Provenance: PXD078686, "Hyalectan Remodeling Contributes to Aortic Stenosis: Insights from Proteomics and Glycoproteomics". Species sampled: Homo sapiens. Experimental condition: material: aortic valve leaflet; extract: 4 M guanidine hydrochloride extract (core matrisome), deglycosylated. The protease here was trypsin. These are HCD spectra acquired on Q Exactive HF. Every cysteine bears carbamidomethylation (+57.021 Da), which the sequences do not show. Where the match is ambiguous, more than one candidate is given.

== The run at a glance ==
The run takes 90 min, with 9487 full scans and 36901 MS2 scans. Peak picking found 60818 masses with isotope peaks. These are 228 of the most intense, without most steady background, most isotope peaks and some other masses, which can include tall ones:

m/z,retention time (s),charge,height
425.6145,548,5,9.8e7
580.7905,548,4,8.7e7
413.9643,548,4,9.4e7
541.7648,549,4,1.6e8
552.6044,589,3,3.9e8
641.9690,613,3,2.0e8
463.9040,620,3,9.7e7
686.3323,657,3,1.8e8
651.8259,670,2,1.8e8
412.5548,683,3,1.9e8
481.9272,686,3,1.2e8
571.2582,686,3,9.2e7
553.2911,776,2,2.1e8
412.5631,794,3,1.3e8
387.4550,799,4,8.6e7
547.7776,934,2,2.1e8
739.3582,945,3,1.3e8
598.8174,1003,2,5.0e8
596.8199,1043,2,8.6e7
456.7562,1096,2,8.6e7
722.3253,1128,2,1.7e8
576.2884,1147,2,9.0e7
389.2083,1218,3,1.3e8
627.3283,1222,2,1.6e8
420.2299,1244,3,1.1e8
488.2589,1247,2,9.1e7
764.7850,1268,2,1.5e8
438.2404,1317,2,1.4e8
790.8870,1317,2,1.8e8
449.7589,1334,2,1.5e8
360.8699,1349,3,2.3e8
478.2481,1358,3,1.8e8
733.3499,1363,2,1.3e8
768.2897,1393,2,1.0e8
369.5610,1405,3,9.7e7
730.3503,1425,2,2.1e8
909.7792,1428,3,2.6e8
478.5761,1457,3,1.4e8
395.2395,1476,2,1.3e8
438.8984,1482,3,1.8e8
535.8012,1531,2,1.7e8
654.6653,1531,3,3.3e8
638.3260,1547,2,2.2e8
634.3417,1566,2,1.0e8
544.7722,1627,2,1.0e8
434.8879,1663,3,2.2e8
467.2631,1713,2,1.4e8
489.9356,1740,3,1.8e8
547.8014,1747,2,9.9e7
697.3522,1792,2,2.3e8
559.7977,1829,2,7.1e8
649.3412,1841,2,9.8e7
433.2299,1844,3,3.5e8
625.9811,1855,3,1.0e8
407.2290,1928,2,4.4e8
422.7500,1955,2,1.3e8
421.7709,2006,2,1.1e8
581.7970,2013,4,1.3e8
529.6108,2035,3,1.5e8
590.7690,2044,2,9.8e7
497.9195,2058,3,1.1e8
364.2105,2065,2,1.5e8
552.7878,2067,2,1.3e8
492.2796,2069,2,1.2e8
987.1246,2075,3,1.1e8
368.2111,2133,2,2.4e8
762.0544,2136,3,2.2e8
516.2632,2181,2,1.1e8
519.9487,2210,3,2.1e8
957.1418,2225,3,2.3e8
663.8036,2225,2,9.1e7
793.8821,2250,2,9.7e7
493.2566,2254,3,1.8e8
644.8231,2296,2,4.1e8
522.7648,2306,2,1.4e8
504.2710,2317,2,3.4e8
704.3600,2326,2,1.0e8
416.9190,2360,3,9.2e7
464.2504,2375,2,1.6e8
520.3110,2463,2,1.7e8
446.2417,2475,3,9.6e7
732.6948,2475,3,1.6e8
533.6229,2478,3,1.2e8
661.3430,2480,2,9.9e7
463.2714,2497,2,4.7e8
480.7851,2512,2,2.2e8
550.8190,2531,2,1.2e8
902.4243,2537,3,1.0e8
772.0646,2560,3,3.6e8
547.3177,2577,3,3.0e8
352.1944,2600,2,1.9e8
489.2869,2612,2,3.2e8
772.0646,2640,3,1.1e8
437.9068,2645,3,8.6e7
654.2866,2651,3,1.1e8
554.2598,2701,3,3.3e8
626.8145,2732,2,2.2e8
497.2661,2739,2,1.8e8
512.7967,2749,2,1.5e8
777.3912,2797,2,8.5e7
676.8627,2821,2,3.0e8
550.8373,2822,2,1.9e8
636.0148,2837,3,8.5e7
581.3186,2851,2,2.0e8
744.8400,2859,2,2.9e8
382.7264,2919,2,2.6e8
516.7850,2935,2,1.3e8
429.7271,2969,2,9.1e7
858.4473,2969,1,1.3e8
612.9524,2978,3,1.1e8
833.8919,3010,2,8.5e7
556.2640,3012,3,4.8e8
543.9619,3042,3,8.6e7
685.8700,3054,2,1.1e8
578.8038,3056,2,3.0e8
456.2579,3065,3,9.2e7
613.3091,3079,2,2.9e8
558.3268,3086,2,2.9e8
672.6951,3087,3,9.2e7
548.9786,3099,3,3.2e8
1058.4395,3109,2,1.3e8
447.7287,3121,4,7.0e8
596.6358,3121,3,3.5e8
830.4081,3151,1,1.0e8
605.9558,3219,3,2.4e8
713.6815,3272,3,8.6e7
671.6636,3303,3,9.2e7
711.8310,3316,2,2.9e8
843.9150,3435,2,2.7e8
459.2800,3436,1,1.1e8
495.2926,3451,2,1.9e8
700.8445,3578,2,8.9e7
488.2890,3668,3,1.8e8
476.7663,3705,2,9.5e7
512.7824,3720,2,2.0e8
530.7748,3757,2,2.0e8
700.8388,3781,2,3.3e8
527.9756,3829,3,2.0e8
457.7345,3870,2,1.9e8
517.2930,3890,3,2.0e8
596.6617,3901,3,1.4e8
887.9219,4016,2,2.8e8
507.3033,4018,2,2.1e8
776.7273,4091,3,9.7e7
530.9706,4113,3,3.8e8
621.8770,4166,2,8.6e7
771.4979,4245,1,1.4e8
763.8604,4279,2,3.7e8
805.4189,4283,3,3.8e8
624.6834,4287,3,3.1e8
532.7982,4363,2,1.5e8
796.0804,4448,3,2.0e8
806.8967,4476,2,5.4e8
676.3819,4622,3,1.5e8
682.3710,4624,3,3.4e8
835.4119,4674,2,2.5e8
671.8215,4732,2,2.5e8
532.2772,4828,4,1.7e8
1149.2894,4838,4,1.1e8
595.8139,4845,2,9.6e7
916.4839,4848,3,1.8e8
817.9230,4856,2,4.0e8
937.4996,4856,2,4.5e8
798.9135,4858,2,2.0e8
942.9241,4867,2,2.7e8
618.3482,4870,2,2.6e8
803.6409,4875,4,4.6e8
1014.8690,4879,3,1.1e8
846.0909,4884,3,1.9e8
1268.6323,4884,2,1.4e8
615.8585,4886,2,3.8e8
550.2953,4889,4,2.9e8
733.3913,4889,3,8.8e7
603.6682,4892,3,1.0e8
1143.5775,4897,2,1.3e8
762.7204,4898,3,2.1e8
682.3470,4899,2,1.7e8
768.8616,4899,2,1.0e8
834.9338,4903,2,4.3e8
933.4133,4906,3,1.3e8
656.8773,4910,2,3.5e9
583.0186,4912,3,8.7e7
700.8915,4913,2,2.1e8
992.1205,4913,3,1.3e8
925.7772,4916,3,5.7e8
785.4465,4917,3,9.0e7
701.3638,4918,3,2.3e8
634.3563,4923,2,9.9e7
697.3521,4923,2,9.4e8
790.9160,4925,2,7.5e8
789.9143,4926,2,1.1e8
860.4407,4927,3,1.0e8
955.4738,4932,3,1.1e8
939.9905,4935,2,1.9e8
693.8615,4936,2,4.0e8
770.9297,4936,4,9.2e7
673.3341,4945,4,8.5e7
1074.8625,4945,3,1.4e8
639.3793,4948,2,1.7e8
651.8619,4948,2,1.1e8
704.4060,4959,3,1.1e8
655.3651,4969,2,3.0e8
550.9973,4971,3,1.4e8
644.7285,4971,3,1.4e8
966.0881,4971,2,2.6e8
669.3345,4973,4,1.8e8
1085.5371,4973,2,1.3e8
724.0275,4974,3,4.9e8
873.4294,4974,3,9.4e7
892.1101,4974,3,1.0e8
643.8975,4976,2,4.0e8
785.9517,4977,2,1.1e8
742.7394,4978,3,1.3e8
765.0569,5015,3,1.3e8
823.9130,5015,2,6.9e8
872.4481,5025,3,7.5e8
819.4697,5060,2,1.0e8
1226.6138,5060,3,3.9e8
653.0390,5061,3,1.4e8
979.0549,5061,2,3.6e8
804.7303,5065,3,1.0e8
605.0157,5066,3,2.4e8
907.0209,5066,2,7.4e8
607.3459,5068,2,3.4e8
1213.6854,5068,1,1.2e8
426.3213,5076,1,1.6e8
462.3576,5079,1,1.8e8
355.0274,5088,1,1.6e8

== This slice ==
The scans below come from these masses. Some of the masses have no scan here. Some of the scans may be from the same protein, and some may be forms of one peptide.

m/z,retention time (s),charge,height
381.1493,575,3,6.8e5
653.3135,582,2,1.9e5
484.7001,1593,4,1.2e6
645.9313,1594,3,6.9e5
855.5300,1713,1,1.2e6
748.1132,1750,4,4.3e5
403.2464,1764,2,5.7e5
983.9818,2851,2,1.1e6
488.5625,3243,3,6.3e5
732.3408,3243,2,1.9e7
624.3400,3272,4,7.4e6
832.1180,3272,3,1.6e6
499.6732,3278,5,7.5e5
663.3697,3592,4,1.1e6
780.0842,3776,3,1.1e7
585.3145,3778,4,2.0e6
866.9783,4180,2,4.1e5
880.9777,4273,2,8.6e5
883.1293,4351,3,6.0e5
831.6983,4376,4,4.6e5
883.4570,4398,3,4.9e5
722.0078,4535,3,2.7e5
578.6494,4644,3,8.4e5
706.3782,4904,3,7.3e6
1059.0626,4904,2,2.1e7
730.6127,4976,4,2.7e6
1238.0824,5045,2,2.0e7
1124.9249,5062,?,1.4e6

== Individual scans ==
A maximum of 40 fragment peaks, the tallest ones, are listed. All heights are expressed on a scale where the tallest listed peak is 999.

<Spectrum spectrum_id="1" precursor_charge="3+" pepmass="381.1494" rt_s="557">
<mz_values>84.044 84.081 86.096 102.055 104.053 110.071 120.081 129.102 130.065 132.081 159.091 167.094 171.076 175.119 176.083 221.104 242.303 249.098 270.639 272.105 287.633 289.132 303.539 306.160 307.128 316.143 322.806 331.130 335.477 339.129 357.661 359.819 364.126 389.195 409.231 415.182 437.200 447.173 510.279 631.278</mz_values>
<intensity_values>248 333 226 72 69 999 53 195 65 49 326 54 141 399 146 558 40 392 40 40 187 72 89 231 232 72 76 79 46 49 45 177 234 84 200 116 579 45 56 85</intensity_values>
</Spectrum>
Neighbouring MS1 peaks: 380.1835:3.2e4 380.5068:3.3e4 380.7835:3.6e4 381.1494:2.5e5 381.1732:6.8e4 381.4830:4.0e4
Matched peaks:
84.044  a1
104.053  imm M
110.071  imm H
175.119  y1
221.104  a2
249.098  b2
287.633  y4^2+
289.132  y2-NH3
306.160  y2
316.143  y5^2+
359.819  parent-CH4SO^3+
364.126  b3
437.200  y3
447.173  y7^2+
631.278  y5
Peptide call: [Gln->pyro-Glu]-QHDM[Oxidation]GHMMR
ID confidence: 99%

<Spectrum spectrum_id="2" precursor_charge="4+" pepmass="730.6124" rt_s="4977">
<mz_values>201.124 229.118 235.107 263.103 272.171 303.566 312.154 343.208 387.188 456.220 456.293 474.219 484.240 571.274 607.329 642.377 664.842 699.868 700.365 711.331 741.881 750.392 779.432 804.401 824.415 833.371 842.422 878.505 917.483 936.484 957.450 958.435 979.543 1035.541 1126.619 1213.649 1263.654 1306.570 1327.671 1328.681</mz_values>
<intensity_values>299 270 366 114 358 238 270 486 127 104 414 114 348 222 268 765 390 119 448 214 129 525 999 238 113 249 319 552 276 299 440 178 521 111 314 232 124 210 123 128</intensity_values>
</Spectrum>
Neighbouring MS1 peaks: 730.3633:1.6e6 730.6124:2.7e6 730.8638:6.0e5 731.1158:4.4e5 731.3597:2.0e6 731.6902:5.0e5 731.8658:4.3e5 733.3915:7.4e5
Matched peaks:
201.124  int TV
229.118  int LD
235.107  int FS
263.103  int DF
272.171  y2
343.208  y3
387.188  b4
456.293  y4
474.219  b5
484.240  int PTGID
571.274  b6
607.329  y10^2+
642.377  y5
699.868  y12^2+
700.365  y12^2+ iso1
711.331  b8-H2O
741.881  y13-NH3^2+
750.392  y13^2+
779.432  y6
824.415  b9-H2O
842.422  b9
878.505  y7
957.450  b10
979.543  y8
1126.619  y9
1213.649  y10
1306.570  b13
Peptide call: TGLDSPTGIDFSDITANSFTVHWIAPR at M+1
ID confidence: 70%
Alternative assignments: TGLDSPTGIDFSDITAN[Deamidated]SFTVHWIAPR (prob. 15%)
A deamidated peptide is hard to tell from a heavier isotope of the unmodified one.

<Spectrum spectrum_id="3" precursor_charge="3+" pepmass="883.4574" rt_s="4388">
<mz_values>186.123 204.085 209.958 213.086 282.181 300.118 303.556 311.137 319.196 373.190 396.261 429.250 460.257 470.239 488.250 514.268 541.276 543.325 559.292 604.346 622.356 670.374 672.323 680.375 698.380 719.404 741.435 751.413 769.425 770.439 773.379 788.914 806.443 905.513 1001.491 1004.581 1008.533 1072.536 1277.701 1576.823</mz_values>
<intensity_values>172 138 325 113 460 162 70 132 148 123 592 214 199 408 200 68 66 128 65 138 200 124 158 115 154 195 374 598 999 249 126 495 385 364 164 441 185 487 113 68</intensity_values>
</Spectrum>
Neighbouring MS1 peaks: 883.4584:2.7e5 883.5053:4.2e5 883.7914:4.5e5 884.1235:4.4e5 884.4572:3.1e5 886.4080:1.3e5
Matched peaks:
282.181  int LAP
300.118  int PDS
319.196  y3
373.190  int PM[Oxidation]K
543.325  y11-H2O^2+
719.404  y7
773.379  b7
788.914  y16^2+
806.443  y8
905.513  y9
1001.491  b9
1004.581  y10
1008.533  b10-CH4SO
1072.536  b10
1277.701  y13
1576.823  y16
Peptide call: TGPM[Oxidation]KEIN[Deamidated]LAPDSSSVVVSGLMVATK
ID confidence: 55%
Alternative assignments: TGP[Oxidation]MKEIN[Deamidated]LAPDSSSVVVSGLMVATK (prob. 35%)
The peaks do not settle the modification site.

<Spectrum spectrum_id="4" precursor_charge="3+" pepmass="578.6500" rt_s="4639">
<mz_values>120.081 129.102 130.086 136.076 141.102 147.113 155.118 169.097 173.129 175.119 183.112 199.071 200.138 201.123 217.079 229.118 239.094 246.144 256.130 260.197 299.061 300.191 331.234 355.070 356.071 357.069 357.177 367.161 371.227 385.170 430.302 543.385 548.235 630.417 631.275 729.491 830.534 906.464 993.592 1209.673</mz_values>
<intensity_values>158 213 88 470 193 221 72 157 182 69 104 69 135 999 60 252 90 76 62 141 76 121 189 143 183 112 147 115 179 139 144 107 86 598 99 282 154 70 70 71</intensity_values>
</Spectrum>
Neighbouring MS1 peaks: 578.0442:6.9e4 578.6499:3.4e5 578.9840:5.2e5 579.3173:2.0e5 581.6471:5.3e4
Matched peaks:
129.102  y1-H2O
130.086  y1-NH3
136.076  imm Y
141.102  int PA-CO
147.113  y1
169.097  int PA
201.123  a2
229.118  b2
256.130  int PAS
260.197  y2
300.191  int VSL
331.234  y3
357.177  b3
371.227  int SLVA
385.170  int PASE
430.302  y4
543.385  y5
548.235  int PASEY
630.417  y6
729.491  y7
830.534  y8
993.592  y9
1209.673  y11
Peptide call: N[Deamidated]LQPASEYTVSLVAIK
ID confidence: 95%

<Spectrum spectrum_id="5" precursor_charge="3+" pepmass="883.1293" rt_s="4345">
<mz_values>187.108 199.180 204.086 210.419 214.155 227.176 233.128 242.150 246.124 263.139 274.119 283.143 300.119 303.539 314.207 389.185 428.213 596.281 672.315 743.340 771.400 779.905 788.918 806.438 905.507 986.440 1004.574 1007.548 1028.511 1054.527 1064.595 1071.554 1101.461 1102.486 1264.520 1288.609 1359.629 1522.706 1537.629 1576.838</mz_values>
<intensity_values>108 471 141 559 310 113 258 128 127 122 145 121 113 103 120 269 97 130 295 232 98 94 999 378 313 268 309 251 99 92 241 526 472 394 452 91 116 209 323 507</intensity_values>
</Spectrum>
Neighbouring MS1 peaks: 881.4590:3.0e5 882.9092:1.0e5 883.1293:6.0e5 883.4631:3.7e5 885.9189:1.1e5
Matched peaks:
300.119  int PDS
389.185  int SGLM
779.905  y16-H2O^2+
788.918  y16^2+
806.438  y8
905.507  y9
1004.574  y10
1007.548  b10-CH4SO
1054.527  b10-NH3
1071.554  b10
1576.838  y16
Peptide call: TGPM[Oxidation]KEINLAPDSSSVVVSGLMVATK
ID confidence: 25%
Alternative assignments: TGP[Oxidation]MKEINLAPDSSSVVVSGLMVATK (prob. 15%)
The peaks do not settle the modification site.

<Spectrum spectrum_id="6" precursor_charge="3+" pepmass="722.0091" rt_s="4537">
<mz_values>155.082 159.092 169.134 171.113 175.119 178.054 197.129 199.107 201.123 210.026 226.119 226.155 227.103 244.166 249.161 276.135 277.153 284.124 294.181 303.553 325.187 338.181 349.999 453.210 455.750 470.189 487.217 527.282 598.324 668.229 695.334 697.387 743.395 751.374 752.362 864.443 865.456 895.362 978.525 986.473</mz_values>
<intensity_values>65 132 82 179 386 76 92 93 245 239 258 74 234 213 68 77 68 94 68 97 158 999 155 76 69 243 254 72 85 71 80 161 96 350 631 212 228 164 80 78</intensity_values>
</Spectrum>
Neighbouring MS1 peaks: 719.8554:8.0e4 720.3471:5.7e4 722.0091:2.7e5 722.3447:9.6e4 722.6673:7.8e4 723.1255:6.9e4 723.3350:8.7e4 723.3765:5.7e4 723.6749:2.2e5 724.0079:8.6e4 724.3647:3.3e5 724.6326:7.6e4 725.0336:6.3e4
Matched peaks:
171.113  b2
175.119  y1
338.181  y2
453.210  y3
695.334  y5
752.362  y6
895.362  b8
978.525  y8
Peptide call: AVYTCNEGYQLLGEIN[Deamidated]YR
ID confidence: 99%

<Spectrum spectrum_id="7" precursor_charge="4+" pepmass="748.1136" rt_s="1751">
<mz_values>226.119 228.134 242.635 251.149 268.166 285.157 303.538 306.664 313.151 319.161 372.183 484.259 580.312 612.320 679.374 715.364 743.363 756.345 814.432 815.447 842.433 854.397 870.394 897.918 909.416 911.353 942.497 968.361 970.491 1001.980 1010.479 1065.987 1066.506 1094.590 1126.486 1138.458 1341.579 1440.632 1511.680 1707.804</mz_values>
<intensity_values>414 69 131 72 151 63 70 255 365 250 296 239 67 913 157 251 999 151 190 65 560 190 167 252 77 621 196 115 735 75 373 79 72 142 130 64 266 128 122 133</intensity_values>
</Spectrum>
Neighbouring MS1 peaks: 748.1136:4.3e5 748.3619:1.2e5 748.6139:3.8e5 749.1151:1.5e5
Matched peaks:
226.119  int QP
228.134  int VQ
242.635  b4^2+
268.166  int PVA
306.664  b5^2+
313.151  int PQS
319.161  y3
372.183  b6^2+
484.259  b4
580.312  int PQSPVA
612.320  b5
715.364  a6
743.363  b6
756.345  y14^2+
814.432  a7
842.433  b7
854.397  y16^2+
897.918  y17^2+
911.353  y8
942.497  a8
970.491  b8
1001.980  y19-NH3^2+
1010.479  y19^2+
1065.987  y20-NH3^2+
1126.486  y10
1341.579  y12
1440.632  y13
1511.680  y14
1707.804  y16
Peptide call: RQAQQMVQPQSPVAVSQSKPGCYDN[Deamidated]GK
ID confidence: 95%

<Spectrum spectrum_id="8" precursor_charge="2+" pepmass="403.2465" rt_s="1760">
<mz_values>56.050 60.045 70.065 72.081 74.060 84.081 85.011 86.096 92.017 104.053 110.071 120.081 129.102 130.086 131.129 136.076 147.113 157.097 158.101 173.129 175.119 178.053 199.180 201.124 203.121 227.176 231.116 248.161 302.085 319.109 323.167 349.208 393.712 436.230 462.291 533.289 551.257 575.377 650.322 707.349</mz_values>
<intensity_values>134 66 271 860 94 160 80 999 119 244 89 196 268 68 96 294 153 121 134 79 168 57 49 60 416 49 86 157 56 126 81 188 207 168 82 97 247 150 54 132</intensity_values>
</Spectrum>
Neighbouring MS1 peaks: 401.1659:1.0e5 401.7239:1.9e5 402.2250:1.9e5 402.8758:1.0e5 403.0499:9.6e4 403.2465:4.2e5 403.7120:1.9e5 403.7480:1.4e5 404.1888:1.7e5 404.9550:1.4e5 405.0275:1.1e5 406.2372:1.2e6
Matched peaks:
72.081  imm V
74.060  imm T
84.081  imm K-NH3
86.096  imm L/I
104.053  imm M
129.102  y1-H2O
130.086  y1-NH3
147.113  y1
199.180  int II-CO
203.121  a2
227.176  int II
231.116  b2
248.161  y2
349.208  y3
462.291  y4
575.377  y5
Peptide call: MVIITTK
ID confidence: 50%
Alternative assignments: MVLITTK (prob. 50%)
Mass alone cannot separate the I and L versions.

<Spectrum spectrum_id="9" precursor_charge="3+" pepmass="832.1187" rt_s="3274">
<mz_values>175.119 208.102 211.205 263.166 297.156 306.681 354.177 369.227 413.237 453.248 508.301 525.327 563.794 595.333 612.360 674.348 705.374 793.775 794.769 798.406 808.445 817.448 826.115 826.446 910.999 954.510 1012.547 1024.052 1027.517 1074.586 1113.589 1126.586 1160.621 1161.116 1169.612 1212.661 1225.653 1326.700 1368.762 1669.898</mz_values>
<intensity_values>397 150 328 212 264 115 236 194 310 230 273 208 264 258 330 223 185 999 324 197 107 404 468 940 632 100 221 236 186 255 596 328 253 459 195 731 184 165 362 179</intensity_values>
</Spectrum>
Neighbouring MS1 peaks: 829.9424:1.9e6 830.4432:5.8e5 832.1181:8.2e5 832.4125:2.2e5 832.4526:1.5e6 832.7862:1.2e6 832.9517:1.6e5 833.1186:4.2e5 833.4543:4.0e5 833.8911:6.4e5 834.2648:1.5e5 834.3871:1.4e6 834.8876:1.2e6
Matched peaks:
175.119  y1
263.166  y4^2+
297.156  int PAQ
306.681  y5^2+
354.177  int PAQG
413.237  y7^2+
453.248  int PAQGV
508.301  y4-NH3
525.327  y4
563.794  b11^2+
595.333  y5-NH3
612.360  y5
674.348  b6
705.374  b14-H2O^2+
793.775  y22^3+
808.445  y7-NH3
826.115  parent-H2O^3+
826.446  parent-NH3^3+
910.999  y17^2+
954.510  y8
1024.052  y19-NH3^2+
1027.517  b10
1074.586  y20-NH3^2+
1126.586  b11
1160.621  b22^2+
1161.116  b22^2+ iso1
1225.653  b12
1326.700  b13
1368.762  y12
Peptide call: DTLTSRPAQGVVTTLENVSPPRR
ID confidence: 90%

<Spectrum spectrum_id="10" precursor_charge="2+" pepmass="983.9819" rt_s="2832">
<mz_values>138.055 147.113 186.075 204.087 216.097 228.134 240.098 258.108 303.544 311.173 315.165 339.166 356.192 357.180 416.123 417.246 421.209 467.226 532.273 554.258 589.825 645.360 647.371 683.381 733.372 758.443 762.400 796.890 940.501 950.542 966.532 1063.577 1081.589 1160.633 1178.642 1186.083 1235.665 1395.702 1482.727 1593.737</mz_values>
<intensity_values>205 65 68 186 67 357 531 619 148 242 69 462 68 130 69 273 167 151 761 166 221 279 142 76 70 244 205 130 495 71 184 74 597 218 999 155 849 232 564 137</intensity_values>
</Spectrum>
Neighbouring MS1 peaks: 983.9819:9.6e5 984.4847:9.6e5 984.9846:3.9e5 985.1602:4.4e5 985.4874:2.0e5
Matched peaks:
147.113  y1
216.097  int QS
228.134  int QV
240.098  b2-H2O
258.108  b2
315.165  int VQS
339.166  b3-H2O
356.192  int QVQ
357.180  b3
417.246  y4
421.209  int PPPE
467.226  b4-H2O
532.273  y5
554.258  b5-H2O
589.825  y11^2+
645.360  y6
758.443  y7
796.890  y15-H2O^2+
966.532  y9-H2O
1063.577  y10-H2O
1081.589  y10
1160.633  y11-H2O
1178.642  y11
1235.665  y12
1395.702  y13
1482.727  y14
Peptide call: EQVQSCGPPPELLN[Deamidated]GNVK
ID confidence: 99%

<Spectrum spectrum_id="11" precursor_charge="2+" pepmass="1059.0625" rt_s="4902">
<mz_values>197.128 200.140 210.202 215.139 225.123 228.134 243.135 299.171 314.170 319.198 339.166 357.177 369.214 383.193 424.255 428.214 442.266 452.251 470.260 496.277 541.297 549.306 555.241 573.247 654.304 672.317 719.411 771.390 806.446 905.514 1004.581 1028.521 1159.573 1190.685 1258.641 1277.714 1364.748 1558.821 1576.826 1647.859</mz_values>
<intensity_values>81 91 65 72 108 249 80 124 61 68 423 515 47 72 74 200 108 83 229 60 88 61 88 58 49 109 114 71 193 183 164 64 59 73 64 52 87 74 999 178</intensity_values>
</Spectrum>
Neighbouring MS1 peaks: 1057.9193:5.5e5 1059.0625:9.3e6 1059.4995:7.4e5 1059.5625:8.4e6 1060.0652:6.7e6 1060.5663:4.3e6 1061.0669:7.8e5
Matched peaks:
200.140  int IN-CO
215.139  a2
225.123  b2-H2O
228.134  int IN
243.135  b2
299.171  int NLA
319.198  y3
339.166  b3-H2O
357.177  b3
442.266  a4
452.251  b4-H2O
470.260  b4
541.297  b5
549.306  y5
573.247  int PDSSSV
719.411  y7
806.446  y8
905.514  y9
1004.581  y10
1190.685  y12
1277.714  y13
1364.748  y14
1558.821  y16-H2O
1576.826  y16
1647.859  y17
Peptide call: EINLAPDSSSVVVSGLMVATK
ID confidence: 99%

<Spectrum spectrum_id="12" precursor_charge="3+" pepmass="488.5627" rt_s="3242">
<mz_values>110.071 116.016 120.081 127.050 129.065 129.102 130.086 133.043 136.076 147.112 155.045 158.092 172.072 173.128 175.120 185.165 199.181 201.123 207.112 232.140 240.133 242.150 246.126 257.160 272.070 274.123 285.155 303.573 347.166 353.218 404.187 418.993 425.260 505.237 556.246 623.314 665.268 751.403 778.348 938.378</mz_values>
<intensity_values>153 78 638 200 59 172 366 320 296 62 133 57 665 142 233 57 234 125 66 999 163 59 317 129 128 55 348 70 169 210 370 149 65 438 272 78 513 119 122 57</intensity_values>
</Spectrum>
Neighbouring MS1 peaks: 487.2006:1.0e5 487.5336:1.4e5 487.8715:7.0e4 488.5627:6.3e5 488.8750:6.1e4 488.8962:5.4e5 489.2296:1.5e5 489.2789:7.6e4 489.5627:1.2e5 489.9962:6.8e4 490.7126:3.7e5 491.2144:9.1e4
Matched peaks:
133.043  imm C(cam)
155.045  b2-NH3
158.092  y1-NH3
172.072  b2
175.120  y1
232.140  y2
242.150  int LQ
246.126  int CI-CO
257.160  a3
274.123  int CI
285.155  b3
347.166  y3
404.187  y4
505.237  y5
665.268  y6
778.348  y7
938.378  y8
Peptide call: GNLLQCICTGN[Deamidated]GR
ID confidence: 99%

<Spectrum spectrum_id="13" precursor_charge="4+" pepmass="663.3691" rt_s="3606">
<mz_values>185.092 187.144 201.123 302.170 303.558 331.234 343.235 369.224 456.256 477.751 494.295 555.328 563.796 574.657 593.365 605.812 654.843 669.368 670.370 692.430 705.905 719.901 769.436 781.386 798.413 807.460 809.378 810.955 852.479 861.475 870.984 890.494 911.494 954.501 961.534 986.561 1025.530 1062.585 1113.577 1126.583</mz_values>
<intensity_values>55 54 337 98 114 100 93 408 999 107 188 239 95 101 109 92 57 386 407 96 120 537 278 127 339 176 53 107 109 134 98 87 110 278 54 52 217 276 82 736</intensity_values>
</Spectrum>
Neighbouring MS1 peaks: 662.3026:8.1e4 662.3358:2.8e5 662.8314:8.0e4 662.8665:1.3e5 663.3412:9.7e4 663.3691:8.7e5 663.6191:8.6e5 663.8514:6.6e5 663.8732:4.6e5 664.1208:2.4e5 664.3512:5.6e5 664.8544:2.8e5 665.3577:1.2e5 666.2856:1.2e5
Matched peaks:
185.092  int SP
201.123  int VT
302.170  int LTS
369.224  y3
456.256  y4
555.328  y5
669.368  y6
670.370  b13^2+
719.901  b14^2+
769.436  b15^2+
781.386  y7-NH3
798.413  y7
810.955  b16-H2O^2+
861.475  b17-H2O^2+
911.494  y8
986.561  b9
1113.577  y10
Peptide call: ALKDTLTSRPAQGVVTTLENVSPPR
ID confidence: 90%

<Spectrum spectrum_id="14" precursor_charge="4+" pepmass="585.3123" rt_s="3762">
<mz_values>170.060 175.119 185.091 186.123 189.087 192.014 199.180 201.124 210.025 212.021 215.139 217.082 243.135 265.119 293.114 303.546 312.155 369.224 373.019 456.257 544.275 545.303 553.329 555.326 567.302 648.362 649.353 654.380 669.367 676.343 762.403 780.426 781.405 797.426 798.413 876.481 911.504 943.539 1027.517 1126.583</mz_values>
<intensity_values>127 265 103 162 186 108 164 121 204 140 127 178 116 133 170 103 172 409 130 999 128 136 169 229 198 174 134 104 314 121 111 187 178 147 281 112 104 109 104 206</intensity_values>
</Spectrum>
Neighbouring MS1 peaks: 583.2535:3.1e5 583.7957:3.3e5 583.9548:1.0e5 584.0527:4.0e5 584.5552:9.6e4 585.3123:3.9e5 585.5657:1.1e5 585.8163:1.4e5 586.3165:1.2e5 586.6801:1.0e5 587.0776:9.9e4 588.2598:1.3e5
Relative to scan 9, the neutral mass is about 156.11 Da lighter. The peaks in common include scan 9's b10, b11 and y1. Shifted by that mass: that scan's y5 to 456.257 (y4 here), y8 to 798.413 (y7 here).
Matched peaks:
175.119  y1
185.091  int SP
189.087  a2
201.124  int VT
215.139  int TL
217.082  b2
243.135  int LE
312.155  b3-H2O
369.224  y3
456.257  y4
555.326  y5
669.367  y6
762.403  b15-NH3^2+
798.413  y7
1027.517  b10
1126.583  b11
Peptide call: DTLTSRPAQGVVTTLENVSPPR
ID confidence: 90%

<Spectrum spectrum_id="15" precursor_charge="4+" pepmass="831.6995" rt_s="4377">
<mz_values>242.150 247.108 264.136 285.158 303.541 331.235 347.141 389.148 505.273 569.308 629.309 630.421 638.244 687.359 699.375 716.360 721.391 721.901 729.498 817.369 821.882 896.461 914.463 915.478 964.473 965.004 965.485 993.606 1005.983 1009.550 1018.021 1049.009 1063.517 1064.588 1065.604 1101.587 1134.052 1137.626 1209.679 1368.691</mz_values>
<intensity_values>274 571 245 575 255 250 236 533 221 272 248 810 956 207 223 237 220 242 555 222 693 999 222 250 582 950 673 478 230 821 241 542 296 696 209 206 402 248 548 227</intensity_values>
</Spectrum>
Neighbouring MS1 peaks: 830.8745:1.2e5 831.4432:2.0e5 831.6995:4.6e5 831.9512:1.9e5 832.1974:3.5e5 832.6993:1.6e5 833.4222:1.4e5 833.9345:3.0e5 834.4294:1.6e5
Matched peaks:
264.136  a2
331.235  y3
389.148  b3-NH3
630.421  y6
729.498  y7
965.004  b17-NH3^2+
993.606  y9
1209.679  y11
Peptide call: QYNVGPSVSKYPLRN[Deamidated]LQPASEYTVSLVAIK at M+1
ID confidence: 20%
Alternative assignments: QYN[Deamidated]VGPSVSKYPLRNLQPASEYTVSLVAIK at M+1 (prob. 15%); Q[Deamidated]YNVGPSVSKYPLRNLQPASEYTVSLVAIK at M+1 (prob. 10%); QYNVGPSVSKYPLRNLQ[Deamidated]PASEYTVSLVAIK at M+1 (prob. 5%)

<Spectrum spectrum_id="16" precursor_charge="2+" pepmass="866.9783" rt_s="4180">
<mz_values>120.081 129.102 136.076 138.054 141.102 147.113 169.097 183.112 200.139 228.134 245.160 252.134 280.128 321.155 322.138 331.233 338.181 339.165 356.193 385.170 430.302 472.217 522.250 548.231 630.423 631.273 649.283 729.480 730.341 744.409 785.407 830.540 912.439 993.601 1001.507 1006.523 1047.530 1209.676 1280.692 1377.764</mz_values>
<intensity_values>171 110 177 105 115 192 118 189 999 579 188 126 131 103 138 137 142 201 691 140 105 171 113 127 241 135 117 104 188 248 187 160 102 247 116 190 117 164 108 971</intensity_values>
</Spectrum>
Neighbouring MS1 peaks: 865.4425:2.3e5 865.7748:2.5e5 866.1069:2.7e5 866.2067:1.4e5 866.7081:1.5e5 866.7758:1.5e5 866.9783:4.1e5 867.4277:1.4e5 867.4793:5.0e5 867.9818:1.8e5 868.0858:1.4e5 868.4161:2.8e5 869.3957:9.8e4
Relative to scan 4, this peptide measures about 0.99 Da lighter. Recurring here: scan 4's y1, y3, y4, y6, y7, y8, y9 and y11. Shifted by that mass: scan 4's b2 to 228.134, b3 to 356.193.
Matched peaks:
129.102  y1-H2O
136.076  imm Y
141.102  int PA-CO
147.113  y1
169.097  int PA
200.139  a2
228.134  b2
331.233  y3
338.181  b3-H2O
339.165  b3-NH3
356.193  b3
385.170  int PASE
430.302  y4
548.231  int PASEY
630.423  y6
649.283  int PASEYT
729.480  y7
744.409  y14-H2O^2+
830.540  y8
993.601  y9
1209.676  y11
1280.692  y12
1377.764  y13
Peptide call: NLQPASEYTVSLVAIK
ID confidence: 99%

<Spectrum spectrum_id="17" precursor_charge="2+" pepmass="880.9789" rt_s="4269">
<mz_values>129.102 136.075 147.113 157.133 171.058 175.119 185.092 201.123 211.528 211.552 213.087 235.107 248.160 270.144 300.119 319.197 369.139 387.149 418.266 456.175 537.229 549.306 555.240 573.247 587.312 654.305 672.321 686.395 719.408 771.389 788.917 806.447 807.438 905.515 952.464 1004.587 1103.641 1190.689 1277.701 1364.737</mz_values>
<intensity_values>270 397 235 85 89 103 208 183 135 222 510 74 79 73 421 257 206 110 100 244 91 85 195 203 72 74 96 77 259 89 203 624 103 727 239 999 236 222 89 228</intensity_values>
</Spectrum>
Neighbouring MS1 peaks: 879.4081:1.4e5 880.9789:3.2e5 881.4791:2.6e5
Compared with scan 11, this peptide measures about 356.17 Da lighter. Recurring here: scan 11's y5, y7, y8, y9, y10, y12, y13 and y14.
Matched peaks:
129.102  y1-H2O
147.113  y1
157.133  a2
185.092  int PD-CO
213.087  int PD
248.160  y2
300.119  int PDS
319.197  y3
387.149  int PDSS
418.266  y4
549.306  y5
573.247  int PDSSSV
719.408  y7
788.917  y16^2+
806.447  y8
905.515  y9
1004.587  y10
1103.641  y11
1190.689  y12
1277.701  y13
1364.737  y14
Peptide call: LAPDSSSVVVSGLMVATK
ID confidence: 99%

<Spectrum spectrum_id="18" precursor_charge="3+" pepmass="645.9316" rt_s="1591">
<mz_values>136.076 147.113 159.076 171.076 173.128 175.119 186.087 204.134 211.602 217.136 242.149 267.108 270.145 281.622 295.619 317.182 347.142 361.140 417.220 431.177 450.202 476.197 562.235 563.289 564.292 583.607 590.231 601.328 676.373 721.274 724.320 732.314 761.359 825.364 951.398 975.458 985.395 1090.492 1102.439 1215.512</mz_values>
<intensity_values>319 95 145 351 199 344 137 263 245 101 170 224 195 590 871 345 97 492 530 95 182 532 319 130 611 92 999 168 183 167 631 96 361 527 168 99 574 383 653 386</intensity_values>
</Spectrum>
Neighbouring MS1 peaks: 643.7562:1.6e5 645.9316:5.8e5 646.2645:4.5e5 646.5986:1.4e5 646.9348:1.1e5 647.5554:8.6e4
Matched peaks:
175.119  y1
186.087  int GQ
267.108  b2
295.619  b5^2+
361.140  b6^2+
417.220  y4
562.235  a5
564.292  y5
590.231  b5
721.274  b6
724.320  y6
825.364  y7
985.395  y8
Peptide call: HEEGHMLN[Deamidated]CTCFGQGR at M+2
ID confidence: 90%

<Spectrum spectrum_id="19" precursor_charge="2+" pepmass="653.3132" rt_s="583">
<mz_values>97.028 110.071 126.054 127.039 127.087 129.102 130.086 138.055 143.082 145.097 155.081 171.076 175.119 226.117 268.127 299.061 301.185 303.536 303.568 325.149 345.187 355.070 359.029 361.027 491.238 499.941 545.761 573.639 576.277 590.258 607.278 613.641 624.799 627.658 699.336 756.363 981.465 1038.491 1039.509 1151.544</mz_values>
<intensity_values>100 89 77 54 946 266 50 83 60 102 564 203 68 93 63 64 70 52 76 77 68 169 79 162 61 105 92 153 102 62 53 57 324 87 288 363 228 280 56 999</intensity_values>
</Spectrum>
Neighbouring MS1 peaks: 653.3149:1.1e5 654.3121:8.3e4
Matched peaks:
127.087  a2
143.082  int P[Oxidation]G-CO
155.081  b2
171.076  int P[Oxidation]G
175.119  y1
226.117  int PQ
268.127  b3
325.149  b4
345.187  y3
491.238  y10^2+
576.277  y12^2+
590.258  b7-NH3
607.278  b7
624.799  y13^2+
699.336  y7
756.363  y8
981.465  y10
1038.491  y11
1151.544  y12
Peptide call: GPP[Oxidation]GPQGPP[Oxidation]GSP[Oxidation]GR
ID confidence: 70%

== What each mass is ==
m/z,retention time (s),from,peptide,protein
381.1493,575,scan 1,[Gln->pyro-Glu]-QHDM[Oxidation]GHMMR,FN1
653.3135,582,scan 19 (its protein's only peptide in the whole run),GPP[Oxidation]GPQGPP[Oxidation]GSP[Oxidation]GR (uncertain),"EMID1, if the peptide is right (rests on one peptide)"
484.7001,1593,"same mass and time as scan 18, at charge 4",HEEGHMLN[Deamidated]CTCFGQGR at M+2,FN1
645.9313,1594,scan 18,HEEGHMLN[Deamidated]CTCFGQGR at M+2,FN1
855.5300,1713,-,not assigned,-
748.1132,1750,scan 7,RQAQQMVQPQSPVAVSQSKPGCYDN[Deamidated]GK,FN1
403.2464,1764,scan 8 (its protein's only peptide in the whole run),MVIITTK (I or L uncertain),CXCL14 (or a close relative) (rests on one peptide)
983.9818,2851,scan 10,EQVQSCGPPPELLN[Deamidated]GNVK,CFH
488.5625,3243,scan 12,GNLLQCICTGN[Deamidated]GR,FN1
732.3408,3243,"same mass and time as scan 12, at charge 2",GNLLQCICTGN[Deamidated]GR,FN1
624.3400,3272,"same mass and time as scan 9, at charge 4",DTLTSRPAQGVVTTLENVSPPRR,FN1
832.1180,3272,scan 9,DTLTSRPAQGVVTTLENVSPPRR,FN1
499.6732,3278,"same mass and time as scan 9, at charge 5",DTLTSRPAQGVVTTLENVSPPRR,FN1
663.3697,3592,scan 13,ALKDTLTSRPAQGVVTTLENVSPPR,FN1
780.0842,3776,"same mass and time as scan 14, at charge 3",DTLTSRPAQGVVTTLENVSPPR,FN1
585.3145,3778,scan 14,DTLTSRPAQGVVTTLENVSPPR,FN1
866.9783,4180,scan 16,NLQPASEYTVSLVAIK,FN1
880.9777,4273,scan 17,LAPDSSSVVVSGLMVATK,FN1
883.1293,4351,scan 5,TGPM[Oxidation]KEINLAPDSSSVVVSGLMVATK (only a guess),"FN1, if the peptide is right"
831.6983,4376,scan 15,QYNVGPSVSKYPLRN[Deamidated]LQPASEYTVSLVAIK at M+1 (only a guess),"FN1, if the peptide is right"
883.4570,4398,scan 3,TGPM[Oxidation]KEIN[Deamidated]LAPDSSSVVVSGLMVATK (site uncertain),FN1
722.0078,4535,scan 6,AVYTCNEGYQLLGEIN[Deamidated]YR,CFH
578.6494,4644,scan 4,N[Deamidated]LQPASEYTVSLVAIK,FN1
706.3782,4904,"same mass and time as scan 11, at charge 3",EINLAPDSSSVVVSGLMVATK,FN1
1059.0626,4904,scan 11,EINLAPDSSSVVVSGLMVATK,FN1
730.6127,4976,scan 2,TGLDSPTGIDFSDITANSFTVHWIAPR at M+1 (uncertain),FN1
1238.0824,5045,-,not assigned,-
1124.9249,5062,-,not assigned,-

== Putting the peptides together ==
- Scans 1, 2, 3, 4, 7, 9, 11, 12, 13, 14, 16, 17 and 18: 12 peptides of Fibronectin (FN1, P02751). These scans cover residues 31-57, 253-265, 487-495, 535-550, 1055-1070, 1447-1473, 1853-1878 and 1885-1910 of its 2477 residues. Scans 5 and 15 may belong here too.
- Scans 6 and 10: 2 peptides of Complement factor H (CFH, P08603). These scans cover residues 110-127 and 625-642 of its 1231 residues.